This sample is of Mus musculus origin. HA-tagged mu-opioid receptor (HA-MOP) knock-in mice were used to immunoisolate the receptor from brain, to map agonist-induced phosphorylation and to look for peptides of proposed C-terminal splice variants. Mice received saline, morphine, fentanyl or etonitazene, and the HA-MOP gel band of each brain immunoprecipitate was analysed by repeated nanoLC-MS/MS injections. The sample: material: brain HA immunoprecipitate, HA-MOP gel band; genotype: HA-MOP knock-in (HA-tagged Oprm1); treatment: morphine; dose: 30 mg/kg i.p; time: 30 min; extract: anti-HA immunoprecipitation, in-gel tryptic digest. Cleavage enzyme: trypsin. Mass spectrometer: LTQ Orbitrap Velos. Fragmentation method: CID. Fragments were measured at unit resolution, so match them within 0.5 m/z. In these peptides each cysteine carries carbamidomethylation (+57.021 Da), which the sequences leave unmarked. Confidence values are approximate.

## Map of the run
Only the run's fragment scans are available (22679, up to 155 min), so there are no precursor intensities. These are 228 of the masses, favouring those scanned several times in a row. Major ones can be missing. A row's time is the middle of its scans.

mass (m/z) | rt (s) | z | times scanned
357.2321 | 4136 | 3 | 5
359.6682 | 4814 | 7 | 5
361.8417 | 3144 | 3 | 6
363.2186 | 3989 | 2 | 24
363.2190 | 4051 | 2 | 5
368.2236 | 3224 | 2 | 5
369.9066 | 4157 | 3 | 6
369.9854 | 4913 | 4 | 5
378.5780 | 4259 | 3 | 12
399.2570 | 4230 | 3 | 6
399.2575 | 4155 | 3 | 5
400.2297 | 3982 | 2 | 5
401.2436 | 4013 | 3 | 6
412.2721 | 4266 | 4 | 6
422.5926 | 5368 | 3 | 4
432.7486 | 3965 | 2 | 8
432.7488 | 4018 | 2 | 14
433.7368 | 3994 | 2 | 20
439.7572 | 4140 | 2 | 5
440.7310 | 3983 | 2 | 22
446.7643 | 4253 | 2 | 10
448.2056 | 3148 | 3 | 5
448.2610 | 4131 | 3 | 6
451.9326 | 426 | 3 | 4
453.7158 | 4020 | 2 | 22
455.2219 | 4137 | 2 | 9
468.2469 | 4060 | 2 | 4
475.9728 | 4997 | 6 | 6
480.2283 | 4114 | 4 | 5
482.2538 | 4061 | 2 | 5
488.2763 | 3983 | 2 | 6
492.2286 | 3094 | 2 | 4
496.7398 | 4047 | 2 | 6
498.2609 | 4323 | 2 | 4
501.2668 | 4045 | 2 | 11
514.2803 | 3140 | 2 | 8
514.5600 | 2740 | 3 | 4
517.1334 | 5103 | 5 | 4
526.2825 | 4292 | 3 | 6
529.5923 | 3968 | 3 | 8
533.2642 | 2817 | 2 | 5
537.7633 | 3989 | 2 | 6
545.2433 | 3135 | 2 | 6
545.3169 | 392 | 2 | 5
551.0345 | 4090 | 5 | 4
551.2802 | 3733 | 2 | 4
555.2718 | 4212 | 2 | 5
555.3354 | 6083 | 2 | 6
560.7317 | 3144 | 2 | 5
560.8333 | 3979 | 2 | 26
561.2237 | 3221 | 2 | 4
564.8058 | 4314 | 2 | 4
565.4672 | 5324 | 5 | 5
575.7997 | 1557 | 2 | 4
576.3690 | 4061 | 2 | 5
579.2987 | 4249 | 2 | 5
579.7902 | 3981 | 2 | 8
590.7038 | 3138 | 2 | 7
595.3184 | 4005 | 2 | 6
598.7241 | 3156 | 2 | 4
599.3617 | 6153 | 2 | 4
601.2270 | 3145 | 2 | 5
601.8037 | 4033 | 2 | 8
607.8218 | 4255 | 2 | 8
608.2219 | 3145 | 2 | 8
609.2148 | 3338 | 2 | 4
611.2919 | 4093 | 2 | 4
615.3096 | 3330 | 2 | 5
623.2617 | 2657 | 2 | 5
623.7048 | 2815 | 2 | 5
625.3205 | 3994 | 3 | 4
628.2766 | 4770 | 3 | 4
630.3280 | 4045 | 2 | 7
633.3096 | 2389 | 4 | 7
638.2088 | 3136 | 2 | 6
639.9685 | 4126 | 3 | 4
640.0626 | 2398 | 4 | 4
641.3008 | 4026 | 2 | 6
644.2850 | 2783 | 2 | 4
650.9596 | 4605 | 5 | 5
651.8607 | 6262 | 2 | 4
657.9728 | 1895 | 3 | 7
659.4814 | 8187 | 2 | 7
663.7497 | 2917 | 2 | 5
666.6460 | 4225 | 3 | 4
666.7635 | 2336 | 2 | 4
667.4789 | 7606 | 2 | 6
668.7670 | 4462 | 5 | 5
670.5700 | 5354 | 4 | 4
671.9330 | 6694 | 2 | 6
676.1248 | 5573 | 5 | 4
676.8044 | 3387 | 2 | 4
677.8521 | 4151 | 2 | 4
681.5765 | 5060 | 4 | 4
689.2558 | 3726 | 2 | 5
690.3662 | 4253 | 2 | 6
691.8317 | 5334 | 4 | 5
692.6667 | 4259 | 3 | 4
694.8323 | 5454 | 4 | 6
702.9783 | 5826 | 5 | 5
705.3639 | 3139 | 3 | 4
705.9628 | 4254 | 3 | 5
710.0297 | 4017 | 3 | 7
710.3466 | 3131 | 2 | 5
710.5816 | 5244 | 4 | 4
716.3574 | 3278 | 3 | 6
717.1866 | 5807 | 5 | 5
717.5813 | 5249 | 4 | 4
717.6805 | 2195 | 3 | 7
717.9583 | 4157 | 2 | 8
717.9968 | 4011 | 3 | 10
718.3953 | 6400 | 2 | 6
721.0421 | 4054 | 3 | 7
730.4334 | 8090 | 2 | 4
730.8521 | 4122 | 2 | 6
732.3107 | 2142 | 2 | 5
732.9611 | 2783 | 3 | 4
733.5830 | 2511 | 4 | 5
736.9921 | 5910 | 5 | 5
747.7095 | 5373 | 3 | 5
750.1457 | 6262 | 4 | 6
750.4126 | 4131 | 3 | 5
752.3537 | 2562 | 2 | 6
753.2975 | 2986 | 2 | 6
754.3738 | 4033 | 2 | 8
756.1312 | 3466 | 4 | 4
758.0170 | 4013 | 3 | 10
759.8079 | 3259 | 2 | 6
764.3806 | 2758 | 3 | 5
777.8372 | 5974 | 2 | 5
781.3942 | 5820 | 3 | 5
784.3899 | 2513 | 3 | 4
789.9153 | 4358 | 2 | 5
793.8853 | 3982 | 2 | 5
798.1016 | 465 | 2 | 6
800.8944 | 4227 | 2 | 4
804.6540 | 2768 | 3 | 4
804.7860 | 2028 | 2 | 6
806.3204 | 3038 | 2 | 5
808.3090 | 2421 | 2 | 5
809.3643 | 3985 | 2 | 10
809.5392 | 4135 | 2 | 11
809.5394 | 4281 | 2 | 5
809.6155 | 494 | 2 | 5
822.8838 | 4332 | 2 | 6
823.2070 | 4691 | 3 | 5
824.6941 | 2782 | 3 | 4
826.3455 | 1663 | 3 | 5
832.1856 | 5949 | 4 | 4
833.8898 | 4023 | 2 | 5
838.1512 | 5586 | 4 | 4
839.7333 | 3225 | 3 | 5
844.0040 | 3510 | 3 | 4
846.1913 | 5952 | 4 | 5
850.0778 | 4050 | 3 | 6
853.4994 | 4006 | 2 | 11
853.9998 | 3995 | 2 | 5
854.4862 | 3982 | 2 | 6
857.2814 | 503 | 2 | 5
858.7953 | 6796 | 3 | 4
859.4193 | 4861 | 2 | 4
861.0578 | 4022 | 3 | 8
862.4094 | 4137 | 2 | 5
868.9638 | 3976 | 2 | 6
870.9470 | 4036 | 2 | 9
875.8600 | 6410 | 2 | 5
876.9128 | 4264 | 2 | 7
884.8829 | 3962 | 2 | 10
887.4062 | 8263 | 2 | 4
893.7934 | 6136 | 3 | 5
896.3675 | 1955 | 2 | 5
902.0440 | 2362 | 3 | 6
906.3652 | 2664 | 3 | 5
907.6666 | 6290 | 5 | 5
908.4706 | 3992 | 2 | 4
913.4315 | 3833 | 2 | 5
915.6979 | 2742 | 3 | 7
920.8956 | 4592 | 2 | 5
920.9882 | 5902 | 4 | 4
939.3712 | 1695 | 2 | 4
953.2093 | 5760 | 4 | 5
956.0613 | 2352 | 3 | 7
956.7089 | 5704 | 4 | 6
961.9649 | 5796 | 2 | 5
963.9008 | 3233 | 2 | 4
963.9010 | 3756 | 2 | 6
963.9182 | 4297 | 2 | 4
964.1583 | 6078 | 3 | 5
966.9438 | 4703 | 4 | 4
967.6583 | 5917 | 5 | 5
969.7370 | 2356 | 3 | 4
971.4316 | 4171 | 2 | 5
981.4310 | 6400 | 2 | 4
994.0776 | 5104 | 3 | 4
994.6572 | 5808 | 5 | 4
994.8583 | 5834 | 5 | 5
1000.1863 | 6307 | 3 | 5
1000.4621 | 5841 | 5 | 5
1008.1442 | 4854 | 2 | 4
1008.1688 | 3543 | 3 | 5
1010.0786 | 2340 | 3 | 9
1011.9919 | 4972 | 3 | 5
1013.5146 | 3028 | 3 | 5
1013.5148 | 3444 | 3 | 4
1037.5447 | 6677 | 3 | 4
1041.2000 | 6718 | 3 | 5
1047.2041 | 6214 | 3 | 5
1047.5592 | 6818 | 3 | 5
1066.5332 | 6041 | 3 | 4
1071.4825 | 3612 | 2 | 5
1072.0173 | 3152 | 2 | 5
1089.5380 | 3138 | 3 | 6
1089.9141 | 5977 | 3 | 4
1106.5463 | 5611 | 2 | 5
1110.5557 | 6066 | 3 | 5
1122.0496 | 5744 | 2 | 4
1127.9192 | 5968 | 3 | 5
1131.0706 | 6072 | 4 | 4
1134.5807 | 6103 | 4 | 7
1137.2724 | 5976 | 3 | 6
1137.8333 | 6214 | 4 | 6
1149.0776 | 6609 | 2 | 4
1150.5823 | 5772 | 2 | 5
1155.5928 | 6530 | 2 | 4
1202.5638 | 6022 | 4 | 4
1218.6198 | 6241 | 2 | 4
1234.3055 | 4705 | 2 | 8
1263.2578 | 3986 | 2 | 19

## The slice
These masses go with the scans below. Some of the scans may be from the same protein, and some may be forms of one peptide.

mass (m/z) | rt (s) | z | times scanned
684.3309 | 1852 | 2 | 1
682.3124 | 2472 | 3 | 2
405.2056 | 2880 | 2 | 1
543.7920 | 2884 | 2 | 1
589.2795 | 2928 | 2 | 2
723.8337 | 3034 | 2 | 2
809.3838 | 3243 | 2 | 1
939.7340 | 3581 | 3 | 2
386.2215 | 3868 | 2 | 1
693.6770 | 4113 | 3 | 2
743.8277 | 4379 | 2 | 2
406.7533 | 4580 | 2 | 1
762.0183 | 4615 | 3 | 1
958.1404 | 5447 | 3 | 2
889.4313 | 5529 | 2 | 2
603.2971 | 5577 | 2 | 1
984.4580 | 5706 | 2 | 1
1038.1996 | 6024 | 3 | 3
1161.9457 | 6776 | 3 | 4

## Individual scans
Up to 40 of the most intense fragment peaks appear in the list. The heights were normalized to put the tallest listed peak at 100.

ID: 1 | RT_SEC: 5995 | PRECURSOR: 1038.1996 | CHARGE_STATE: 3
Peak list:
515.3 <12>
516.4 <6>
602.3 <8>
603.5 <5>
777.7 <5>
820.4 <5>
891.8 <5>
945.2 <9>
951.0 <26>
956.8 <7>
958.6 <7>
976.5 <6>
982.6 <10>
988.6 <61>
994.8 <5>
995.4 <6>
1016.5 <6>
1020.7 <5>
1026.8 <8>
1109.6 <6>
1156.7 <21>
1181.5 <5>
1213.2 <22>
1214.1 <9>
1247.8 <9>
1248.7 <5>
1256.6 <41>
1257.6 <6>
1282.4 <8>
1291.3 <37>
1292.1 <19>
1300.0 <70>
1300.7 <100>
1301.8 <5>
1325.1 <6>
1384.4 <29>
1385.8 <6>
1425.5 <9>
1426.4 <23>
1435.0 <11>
Peak annotations: none made
Likeliest peptide: unassigned

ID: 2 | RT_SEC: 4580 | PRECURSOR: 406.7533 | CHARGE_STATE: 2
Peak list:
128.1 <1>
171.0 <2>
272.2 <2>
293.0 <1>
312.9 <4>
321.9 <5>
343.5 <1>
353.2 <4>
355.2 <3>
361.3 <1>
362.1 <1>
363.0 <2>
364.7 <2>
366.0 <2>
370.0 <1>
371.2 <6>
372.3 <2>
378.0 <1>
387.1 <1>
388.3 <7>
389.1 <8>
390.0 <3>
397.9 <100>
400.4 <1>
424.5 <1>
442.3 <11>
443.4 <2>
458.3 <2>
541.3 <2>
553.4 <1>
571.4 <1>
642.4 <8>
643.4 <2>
Peak annotations: 371.2 y3, 642.4 y6, 321.9 y6 2+, 355.2 b3, 442.3 b4, 353.2 y3-H2O, 397.9 precursor-H2O 2+, 372.3 y3 isotope, 443.4 b4 isotope, 643.4 y6 isotope
Likeliest peptide: [Acetyl]-KALSPVR
Probability: 0.85
Alternatives: K[Acetyl]ALSPVR - 0.05
Localization is not certain.
Protein: DNA-binding protein inhibitor ID-3 (Id3, P41133) (or a close relative)

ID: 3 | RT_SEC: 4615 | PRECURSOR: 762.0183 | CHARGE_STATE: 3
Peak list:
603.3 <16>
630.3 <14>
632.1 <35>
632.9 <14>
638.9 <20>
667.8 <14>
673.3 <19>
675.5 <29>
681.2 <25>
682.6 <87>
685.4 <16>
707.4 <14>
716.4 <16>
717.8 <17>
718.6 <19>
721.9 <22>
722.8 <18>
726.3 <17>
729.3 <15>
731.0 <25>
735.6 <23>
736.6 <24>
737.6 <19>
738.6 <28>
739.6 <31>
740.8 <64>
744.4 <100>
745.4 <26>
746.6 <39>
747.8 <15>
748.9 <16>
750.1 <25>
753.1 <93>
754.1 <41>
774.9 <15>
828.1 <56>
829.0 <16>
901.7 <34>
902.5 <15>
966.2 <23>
Peak annotations: 603.3 y10 2+, 632.1 y11 2+, 682.6 y12 2+, 746.6 y13 2+, 828.1 y14 2+, 901.7 y15 2+, 966.2 y16 2+, 630.3 b5
Likeliest peptide: [Gln->pyro-Glu]-QLEEM[Oxidation]YQTGSLNLHNQSHR
Probability: 0.90
Protein: cAMP and cAMP-inhibited cGMP 3',5'-cyclic phosphodiesterase 10A (Pde10a, Q8CA95)

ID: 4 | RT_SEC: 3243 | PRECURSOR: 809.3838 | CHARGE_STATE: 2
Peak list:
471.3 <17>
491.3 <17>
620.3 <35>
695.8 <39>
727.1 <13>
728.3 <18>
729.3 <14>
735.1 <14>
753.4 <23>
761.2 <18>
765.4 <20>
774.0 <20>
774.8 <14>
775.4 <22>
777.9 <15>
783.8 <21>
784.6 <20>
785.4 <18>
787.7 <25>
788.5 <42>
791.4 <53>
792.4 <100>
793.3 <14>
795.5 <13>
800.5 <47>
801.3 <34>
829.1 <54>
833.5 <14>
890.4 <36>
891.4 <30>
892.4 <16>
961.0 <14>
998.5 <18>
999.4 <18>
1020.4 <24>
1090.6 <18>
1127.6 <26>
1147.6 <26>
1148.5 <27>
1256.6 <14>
Peak annotations: 491.3 y4, 620.3 y5, 833.5 y7, 890.4 y8, 1090.6 y10, 1147.6 y11, 695.8 y13 2+, 471.3 b4, 728.3 b7, 785.4 b8, 998.5 b10, 1127.6 b11, 1256.6 b12, 800.5 precursor-H2O 2+
Likeliest peptide: VEQ[Deamidated]LGAEGNVEESQK
Probability: 0.95
Protein: Putative RNA-binding protein Luc7-like 2 (Luc7l2, Q7TNC4)

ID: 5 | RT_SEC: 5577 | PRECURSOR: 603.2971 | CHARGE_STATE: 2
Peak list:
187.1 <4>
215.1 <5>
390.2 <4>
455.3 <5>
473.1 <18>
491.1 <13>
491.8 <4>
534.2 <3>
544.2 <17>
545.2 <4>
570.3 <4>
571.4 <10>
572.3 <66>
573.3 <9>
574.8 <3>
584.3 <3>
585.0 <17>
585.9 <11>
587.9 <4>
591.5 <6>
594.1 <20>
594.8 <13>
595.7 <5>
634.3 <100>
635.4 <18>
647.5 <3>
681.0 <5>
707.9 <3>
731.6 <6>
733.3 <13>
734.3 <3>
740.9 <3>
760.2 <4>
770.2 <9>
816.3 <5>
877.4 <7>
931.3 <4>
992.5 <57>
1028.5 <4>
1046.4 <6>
Peak annotations: 390.2 y3, 634.3 y5, 733.3 y6, 491.1 y8 2+, 473.1 b4, 572.3 b5, 816.3 b7, 931.3 b8, 455.3 b4-H2O, 544.2 a5, 594.1 precursor-H2O 2+, 573.3 b5 isotope, 635.4 y5 isotope, 734.3 y6 isotope
Likeliest peptide: [Gln->pyro-Glu]-QITM[Oxidation]VPFDQK
Probability: 0.99
Protein: Rho GTPase-activating protein 26 (Arhgap26, Q6ZQ82)

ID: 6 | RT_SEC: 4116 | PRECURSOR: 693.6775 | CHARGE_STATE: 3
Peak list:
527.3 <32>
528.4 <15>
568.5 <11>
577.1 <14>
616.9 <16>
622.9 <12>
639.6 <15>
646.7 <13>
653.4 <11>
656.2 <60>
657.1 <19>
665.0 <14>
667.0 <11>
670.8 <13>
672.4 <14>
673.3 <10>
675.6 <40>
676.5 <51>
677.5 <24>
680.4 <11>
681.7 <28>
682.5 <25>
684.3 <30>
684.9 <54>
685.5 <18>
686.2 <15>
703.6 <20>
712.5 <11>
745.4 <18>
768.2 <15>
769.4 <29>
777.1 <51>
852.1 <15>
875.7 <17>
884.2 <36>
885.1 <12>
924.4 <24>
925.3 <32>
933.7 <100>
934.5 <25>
Peak annotations: 527.3 y5, 769.4 y7, 884.2 y16 2+, 933.7 y17 2+, 712.5 b13 2+, 777.1 b14 2+, 656.2 y6 or b12 2+, 528.4 y5 isotope
Likeliest peptide: NVVGQHLQEM[Oxidation]GTIEPPDAK
Probability: 0.90
Protein: SUN domain-containing protein 1 (Sun1, Q9D666)

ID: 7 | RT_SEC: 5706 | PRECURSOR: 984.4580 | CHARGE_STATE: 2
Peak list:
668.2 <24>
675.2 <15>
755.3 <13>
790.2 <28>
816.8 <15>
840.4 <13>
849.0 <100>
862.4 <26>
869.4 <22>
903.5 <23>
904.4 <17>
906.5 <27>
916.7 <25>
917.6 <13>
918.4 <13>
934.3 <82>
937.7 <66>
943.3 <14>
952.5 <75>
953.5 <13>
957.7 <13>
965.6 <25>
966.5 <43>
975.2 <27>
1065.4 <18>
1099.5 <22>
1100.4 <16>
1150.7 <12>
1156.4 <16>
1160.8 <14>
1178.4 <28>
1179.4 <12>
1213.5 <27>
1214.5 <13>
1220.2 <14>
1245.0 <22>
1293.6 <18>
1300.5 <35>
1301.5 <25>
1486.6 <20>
Peak annotations: 675.2 y5, 790.2 y6, 903.5 y7, 1099.5 y9, 1156.4 y10, 1213.5 y11, 1300.5 y12, 1486.6 y14, 849.0 y16 2+, 906.5 y17 2+, 668.2 b7, 755.3 b8, 869.4 b10, 966.5 b11, 1065.4 b12, 1178.4 b13, 1293.6 b14, 904.4 y7 isotope, 1100.4 y9 isotope, 1179.4 b13 isotope, 1214.5 y11 isotope, 1301.5 y12 isotope
Likeliest peptide: VGDPLGESGGPVLDFM[Oxidation]SM[Oxidation]K
Probability: 0.99
Protein: Bromodomain-containing protein 9 (Brd9, Q3UQU0)

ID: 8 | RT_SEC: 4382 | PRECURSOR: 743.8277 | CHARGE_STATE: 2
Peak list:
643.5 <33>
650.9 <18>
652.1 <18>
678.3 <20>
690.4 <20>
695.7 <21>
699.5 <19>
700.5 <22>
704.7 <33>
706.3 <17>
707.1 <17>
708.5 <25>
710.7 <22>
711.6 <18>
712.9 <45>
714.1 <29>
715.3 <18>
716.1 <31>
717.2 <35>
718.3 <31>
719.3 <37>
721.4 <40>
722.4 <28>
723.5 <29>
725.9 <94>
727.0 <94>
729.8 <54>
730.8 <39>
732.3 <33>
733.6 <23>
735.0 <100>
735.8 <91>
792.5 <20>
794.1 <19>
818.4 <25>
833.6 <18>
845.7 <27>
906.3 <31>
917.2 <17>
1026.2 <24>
Peak annotations: none made
Likeliest peptide: unknown

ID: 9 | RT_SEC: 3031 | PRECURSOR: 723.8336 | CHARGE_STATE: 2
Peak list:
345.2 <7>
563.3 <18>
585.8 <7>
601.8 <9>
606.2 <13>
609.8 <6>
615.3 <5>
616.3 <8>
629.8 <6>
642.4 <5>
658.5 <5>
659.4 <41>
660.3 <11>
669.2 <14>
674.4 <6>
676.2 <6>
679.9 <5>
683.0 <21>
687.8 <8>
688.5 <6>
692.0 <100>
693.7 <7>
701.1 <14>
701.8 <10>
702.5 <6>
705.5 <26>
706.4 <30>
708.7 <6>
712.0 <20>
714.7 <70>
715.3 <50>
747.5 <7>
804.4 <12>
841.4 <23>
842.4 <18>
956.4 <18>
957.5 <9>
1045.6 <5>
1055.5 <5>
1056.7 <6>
Peak annotations: 345.2 y3, 615.3 y6, 841.4 y8, 956.4 y9, 1055.5 y10, 601.8 y11 2+, 606.2 b5, 804.4 a7, 714.7 precursor-H2O 2+, 957.5 y9 isotope
Likeliest peptide: M[Oxidation]PM[Oxidation]VDPEAQAPTK
Probability: 0.99
Protein: Muscarinic acetylcholine receptor M1 (Chrm1, P12657)

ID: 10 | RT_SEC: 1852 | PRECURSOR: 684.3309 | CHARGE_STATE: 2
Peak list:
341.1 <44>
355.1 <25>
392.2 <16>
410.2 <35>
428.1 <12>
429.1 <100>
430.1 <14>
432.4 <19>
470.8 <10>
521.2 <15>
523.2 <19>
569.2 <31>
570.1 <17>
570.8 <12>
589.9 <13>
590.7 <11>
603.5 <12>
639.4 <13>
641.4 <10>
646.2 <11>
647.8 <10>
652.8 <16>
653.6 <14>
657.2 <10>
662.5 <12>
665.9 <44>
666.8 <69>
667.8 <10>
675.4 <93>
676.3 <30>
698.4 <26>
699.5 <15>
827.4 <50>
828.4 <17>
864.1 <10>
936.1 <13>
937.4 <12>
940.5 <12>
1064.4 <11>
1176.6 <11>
Peak annotations: 432.4 y3, 569.2 y4, 698.4 y5, 827.4 y6, 940.5 y7, 470.8 y7 2+, 521.2 y8 2+, 428.1 b4, 1064.4 b9, 410.2 b4-H2O, 523.2 b5-H2O, 1176.6 b10-NH3, 675.4 precursor-H2O 2+, 699.5 y5 isotope, 828.4 y6 isotope
Likeliest peptide: [Gln->pyro-Glu]-QQSTLEEHKER
Probability: 0.99
Protein: Zinc finger protein Eos (Ikzf4, Q8C208)

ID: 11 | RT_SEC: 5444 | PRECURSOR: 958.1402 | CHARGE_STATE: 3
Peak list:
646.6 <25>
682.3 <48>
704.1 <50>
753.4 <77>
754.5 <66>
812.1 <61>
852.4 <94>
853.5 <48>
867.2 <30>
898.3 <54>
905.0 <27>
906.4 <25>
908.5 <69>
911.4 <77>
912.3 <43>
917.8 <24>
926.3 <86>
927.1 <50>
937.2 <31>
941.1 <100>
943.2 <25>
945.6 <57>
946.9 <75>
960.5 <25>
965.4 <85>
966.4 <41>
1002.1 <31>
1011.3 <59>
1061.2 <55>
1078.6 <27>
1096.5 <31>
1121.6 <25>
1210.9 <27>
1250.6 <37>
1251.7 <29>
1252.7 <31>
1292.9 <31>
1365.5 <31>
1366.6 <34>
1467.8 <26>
Peak annotations: 682.3 y5, 753.4 y6, 852.4 y7, 965.4 y8, 1078.6 y9, 1250.6 y11, 1365.5 y12, 926.3 y17 2+, 1121.6 b11, 646.6 b13 2+, 704.1 b14 2+, 812.1 b16 2+, 898.3 b18 2+, 1011.3 b20 2+, 1096.5 b22 2+, 1292.9 b25 2+, 853.5 y7 isotope, 966.4 y8 isotope, 1251.7 y11 isotope
Likeliest peptide: SPGQLQRPTGVAVDTN[Deamidated]GDIIVADYDNR
Probability: 0.95
Protein: Tripartite motif-containing protein 3 (Trim3, Q9R1R2)

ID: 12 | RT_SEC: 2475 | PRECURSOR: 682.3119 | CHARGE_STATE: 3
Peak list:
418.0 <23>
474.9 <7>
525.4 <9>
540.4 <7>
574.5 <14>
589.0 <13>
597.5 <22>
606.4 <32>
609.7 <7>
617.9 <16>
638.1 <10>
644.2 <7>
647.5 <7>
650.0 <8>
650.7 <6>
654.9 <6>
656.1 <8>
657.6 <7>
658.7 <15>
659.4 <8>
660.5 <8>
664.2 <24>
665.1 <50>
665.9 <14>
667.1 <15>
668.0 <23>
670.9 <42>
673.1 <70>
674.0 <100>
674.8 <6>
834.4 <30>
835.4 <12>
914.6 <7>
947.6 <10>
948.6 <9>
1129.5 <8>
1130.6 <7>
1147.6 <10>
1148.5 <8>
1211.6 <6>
Peak annotations: 834.4 y8, 418.0 y8 2+, 474.9 y9 2+, 525.4 y10 2+, 1211.6 b12, 606.4 b12 2+, 654.9 b13 2+, 664.2 b7-NH3, 540.4 b11-H2O 2+, 597.5 b12-H2O 2+, 835.4 y8 isotope
Likeliest peptide: TVGSHQADAETNPGPYEGSK
Probability: 0.60
Protein: Isoform 11 of Mu-type opioid receptor (Oprm1, P42866-11) (or a close relative), if the peptide is right

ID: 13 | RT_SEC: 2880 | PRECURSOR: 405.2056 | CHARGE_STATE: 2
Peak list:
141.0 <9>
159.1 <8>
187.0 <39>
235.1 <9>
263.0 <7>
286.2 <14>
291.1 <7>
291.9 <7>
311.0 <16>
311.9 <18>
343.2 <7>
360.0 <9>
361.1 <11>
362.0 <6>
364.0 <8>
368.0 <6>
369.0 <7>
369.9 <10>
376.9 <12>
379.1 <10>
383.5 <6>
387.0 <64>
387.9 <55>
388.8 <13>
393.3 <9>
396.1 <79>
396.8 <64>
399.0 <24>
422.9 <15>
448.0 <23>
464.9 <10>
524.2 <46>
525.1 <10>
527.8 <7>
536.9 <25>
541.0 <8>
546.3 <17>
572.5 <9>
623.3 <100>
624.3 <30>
Peak annotations: 422.9 y3, 524.2 y4, 623.3 y5, 376.9 y6 2+, 187.0 b2, 286.2 b3, 387.0 b4, 369.0 b4-H2O, 159.1 a2, 396.1 precursor-H2O 2+, 525.1 y4 isotope, 624.3 y5 isotope
Likeliest peptide: GEVTFEK
Probability: 0.90
Protein: Beta-adrenergic receptor kinase 1 (Grk2, Q99MK8)

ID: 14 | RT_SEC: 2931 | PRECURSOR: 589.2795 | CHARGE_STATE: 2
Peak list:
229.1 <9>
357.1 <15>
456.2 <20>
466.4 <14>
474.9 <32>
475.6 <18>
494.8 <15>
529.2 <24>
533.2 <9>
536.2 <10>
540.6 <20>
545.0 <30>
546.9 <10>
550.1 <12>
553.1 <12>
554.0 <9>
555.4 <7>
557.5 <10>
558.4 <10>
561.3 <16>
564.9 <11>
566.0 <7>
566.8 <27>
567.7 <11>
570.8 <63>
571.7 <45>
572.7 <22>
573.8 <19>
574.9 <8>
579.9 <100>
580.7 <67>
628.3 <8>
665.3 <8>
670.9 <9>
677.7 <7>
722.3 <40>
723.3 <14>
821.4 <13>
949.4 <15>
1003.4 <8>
Peak annotations: 550.1 y4, 665.3 y5, 722.3 y6, 821.4 y7, 949.4 y8, 475.6 y8 2+, 229.1 b2, 357.1 b3, 456.2 b4, 628.3 b6, 1003.4 b9, 533.2 y4-NH3, 466.4 y8-H2O 2+, 579.9 precursor-H2O 2+, 723.3 y6 isotope
Likeliest peptide: VEQVGDM[Oxidation]IDR
Probability: 0.99
Protein: Exocyst complex component 7 (Exoc7, O35250)

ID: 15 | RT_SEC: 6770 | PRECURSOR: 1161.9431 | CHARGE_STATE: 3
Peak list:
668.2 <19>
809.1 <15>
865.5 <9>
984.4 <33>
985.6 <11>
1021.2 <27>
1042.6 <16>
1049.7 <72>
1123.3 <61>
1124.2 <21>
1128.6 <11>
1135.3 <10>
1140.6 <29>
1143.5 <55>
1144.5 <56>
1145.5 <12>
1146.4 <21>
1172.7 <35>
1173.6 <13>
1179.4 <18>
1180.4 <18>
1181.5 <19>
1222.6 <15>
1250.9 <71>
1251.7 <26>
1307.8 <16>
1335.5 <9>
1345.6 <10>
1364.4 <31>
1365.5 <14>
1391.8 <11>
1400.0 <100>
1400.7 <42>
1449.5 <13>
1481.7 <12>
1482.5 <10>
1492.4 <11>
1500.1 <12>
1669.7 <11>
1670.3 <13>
Peak annotations: 809.1 y14 2+, 865.5 y15 2+, 1021.2 y18 2+, 1049.7 y19 2+, 1123.3 y20 2+, 1172.7 y21 2+, 1250.9 y23 2+, 1364.4 y25 2+, 1400.0 y26 2+, 1449.5 y27 2+, 1500.1 y28 2+, 984.4 b9, 1140.6 b11, 1481.7 b28 2+, 1669.7 b31 2+, 668.2 b6-H2O, 1222.6 b12-NH3 or y22 2+, 985.6 b9 isotope
Likeliest peptide: [Gln->pyro-Glu]-QNLM[Oxidation]TVANLGVVFGPTLLRPQEETVAAIM[Oxidation]DIK
Probability: 0.90
Protein: Rho GTPase-activating protein 26 (Arhgap26, Q6ZQ82)

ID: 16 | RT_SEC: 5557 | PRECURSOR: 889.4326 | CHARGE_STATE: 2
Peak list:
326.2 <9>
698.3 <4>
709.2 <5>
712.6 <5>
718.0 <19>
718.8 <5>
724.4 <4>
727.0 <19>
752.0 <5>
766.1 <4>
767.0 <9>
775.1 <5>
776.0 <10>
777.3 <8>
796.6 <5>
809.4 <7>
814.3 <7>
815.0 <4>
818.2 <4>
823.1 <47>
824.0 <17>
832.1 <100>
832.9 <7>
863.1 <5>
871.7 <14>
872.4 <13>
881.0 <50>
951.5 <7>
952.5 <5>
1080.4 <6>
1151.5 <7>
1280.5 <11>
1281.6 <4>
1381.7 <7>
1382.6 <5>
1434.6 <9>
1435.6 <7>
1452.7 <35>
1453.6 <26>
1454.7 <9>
Peak annotations: 698.3 y7, 724.4 b6, 951.5 b8, 1080.4 b9, 1151.5 b10, 1280.5 b11, 1381.7 b12, 1452.7 b13, 727.0 b13 2+, 832.1 b15 2+, 809.4 y8-H2O, 1434.6 b13-H2O, 718.0 b13-H2O 2+, 823.1 b15-H2O 2+, 326.2 y3 or a3, 952.5 b8 isotope, 1281.6 b11 isotope, 1382.6 b12 isotope, 1453.6 b13 isotope
Likeliest peptide: TN[Deamidated]HQLENLEAETAPLP
Probability: 0.60
Alternatives: TNHQ[Deamidated]LENLEAETAPLP - 0.25; TNHQLEN[Deamidated]LEAETAPLP - 0.10
Localization is not certain.
Protein: Mu-type opioid receptor (Oprm1, P42866)

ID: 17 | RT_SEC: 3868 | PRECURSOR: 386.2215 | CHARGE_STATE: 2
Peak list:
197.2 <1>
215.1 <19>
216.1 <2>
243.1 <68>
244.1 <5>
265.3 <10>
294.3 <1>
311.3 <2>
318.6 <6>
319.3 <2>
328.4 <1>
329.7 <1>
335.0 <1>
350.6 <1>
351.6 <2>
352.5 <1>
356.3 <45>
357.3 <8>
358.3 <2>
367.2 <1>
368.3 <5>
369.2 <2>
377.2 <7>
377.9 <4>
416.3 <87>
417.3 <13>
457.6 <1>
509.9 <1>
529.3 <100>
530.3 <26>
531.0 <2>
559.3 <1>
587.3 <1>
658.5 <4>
Peak annotations: 416.3 y4, 529.3 y5, 265.3 y5 2+, 658.5 y6, 243.1 b2, 356.3 b3, 215.1 a2, 377.2 precursor-H2O 2+, 357.3 b3 isotope, 417.3 y4 isotope, 530.3 y5 isotope
Likeliest peptide: LELPGSR
Probability: 0.98
Protein: Zinc finger protein Eos (Ikzf4, Q8C208)

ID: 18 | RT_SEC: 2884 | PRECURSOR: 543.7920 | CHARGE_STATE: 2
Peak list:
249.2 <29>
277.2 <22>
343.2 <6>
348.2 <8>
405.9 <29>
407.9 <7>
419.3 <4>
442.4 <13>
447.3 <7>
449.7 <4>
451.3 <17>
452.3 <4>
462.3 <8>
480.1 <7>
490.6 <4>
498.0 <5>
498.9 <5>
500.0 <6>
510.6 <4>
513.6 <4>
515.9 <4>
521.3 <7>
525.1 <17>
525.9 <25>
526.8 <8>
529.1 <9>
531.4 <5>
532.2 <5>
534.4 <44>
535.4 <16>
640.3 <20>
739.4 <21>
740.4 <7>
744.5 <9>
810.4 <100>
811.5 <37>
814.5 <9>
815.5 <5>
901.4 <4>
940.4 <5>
Peak annotations: 343.2 y3, 640.3 y5, 739.4 y6, 810.4 y7, 405.9 y7 2+, 277.2 b2, 348.2 b3, 447.3 b4, 744.5 b6, 940.4 b8, 249.2 a2, 419.3 a4, 462.3 y8 2+ or y4-H2O, 534.4 precursor-H2O 2+, 740.4 y6 isotope, 811.5 y7 isotope
Likeliest peptide: YIAVCHPVK
Probability: 0.99
Protein: Mu-type opioid receptor (Oprm1, P42866) (or a close relative)

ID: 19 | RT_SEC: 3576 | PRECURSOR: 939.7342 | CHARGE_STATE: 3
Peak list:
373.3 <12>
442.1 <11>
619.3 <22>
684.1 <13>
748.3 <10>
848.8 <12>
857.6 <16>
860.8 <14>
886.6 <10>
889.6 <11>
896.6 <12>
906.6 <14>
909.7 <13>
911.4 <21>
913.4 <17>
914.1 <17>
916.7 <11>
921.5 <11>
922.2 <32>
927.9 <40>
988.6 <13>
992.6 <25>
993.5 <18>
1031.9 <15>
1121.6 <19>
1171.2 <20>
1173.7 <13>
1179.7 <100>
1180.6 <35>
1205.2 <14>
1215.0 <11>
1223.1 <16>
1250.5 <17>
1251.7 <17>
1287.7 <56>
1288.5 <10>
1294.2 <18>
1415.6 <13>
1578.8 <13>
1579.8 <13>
Peak annotations: 373.3 y3, 619.3 y5, 748.3 y6, 992.6 y8, 1121.6 y9, 1250.5 y10, 988.6 y16 2+, 1179.7 y20 2+, 1294.2 y22 2+, 848.8 b15 2+, 913.4 b16 2+, 1173.7 b20 2+, 1223.1 b21 2+, 1287.7 b22 2+, 993.5 y8 isotope
Likeliest peptide: ETQTPLATHQSEEDEEDEEM[Oxidation]VEPK
Probability: 0.90
Protein: Cytoplasmic dynein 1 intermediate chain 1 (Dync1i1, O88485)

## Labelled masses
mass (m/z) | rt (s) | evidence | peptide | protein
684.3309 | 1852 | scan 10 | [Gln->pyro-Glu]-QQSTLEEHKER | Ikzf4
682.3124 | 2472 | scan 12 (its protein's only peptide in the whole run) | TVGSHQADAETNPGPYEGSK (uncertain) | Oprm1 (or a close relative), if the peptide is right (rests on one peptide)
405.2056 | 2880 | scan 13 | GEVTFEK | Grk2
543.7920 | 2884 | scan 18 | YIAVCHPVK | Oprm1 (or a close relative)
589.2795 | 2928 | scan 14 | VEQVGDM[Oxidation]IDR | Exoc7
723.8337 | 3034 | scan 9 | M[Oxidation]PM[Oxidation]VDPEAQAPTK | Chrm1
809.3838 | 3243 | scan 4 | VEQ[Deamidated]LGAEGNVEESQK | Luc7l2
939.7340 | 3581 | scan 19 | ETQTPLATHQSEEDEEDEEM[Oxidation]VEPK | Dync1i1
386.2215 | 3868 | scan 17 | LELPGSR | Ikzf4
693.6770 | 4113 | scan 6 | NVVGQHLQEM[Oxidation]GTIEPPDAK | Sun1
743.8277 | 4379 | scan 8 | not assigned | -
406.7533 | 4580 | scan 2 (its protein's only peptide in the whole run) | [Acetyl]-KALSPVR (site uncertain) | Id3 (or a close relative) (rests on one peptide)
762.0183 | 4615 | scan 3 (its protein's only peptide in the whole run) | [Gln->pyro-Glu]-QLEEM[Oxidation]YQTGSLNLHNQSHR | Pde10a (rests on one peptide)
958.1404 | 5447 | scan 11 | SPGQLQRPTGVAVDTN[Deamidated]GDIIVADYDNR | Trim3
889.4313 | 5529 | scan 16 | TN[Deamidated]HQLENLEAETAPLP (site uncertain) | Oprm1
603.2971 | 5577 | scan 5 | [Gln->pyro-Glu]-QITM[Oxidation]VPFDQK | Arhgap26
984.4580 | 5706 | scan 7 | VGDPLGESGGPVLDFM[Oxidation]SM[Oxidation]K | Brd9
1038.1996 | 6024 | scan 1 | not assigned | -
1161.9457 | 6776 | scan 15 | [Gln->pyro-Glu]-QNLM[Oxidation]TVANLGVVFGPTLLRPQEETVAAIM[Oxidation]DIK | Arhgap26

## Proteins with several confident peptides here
- Scans 5 and 15: 2 peptides of Rho GTPase-activating protein 26 (Arhgap26, Q6ZQ82). These scans cover residues 297-306 and 520-551 of its 814 residues.
- Scans 10 and 17: 2 peptides of Zinc finger protein Eos (Ikzf4, Q8C208). These scans cover residues 259-269 and 414-420 of its 586 residues.
- Scans 16 and 18: 2 peptides of Mu-type opioid receptor (Oprm1, P42866). These scans cover residues 166-174 and 383-398 of its 398 residues. 1 of the peptides could also come from a close relative.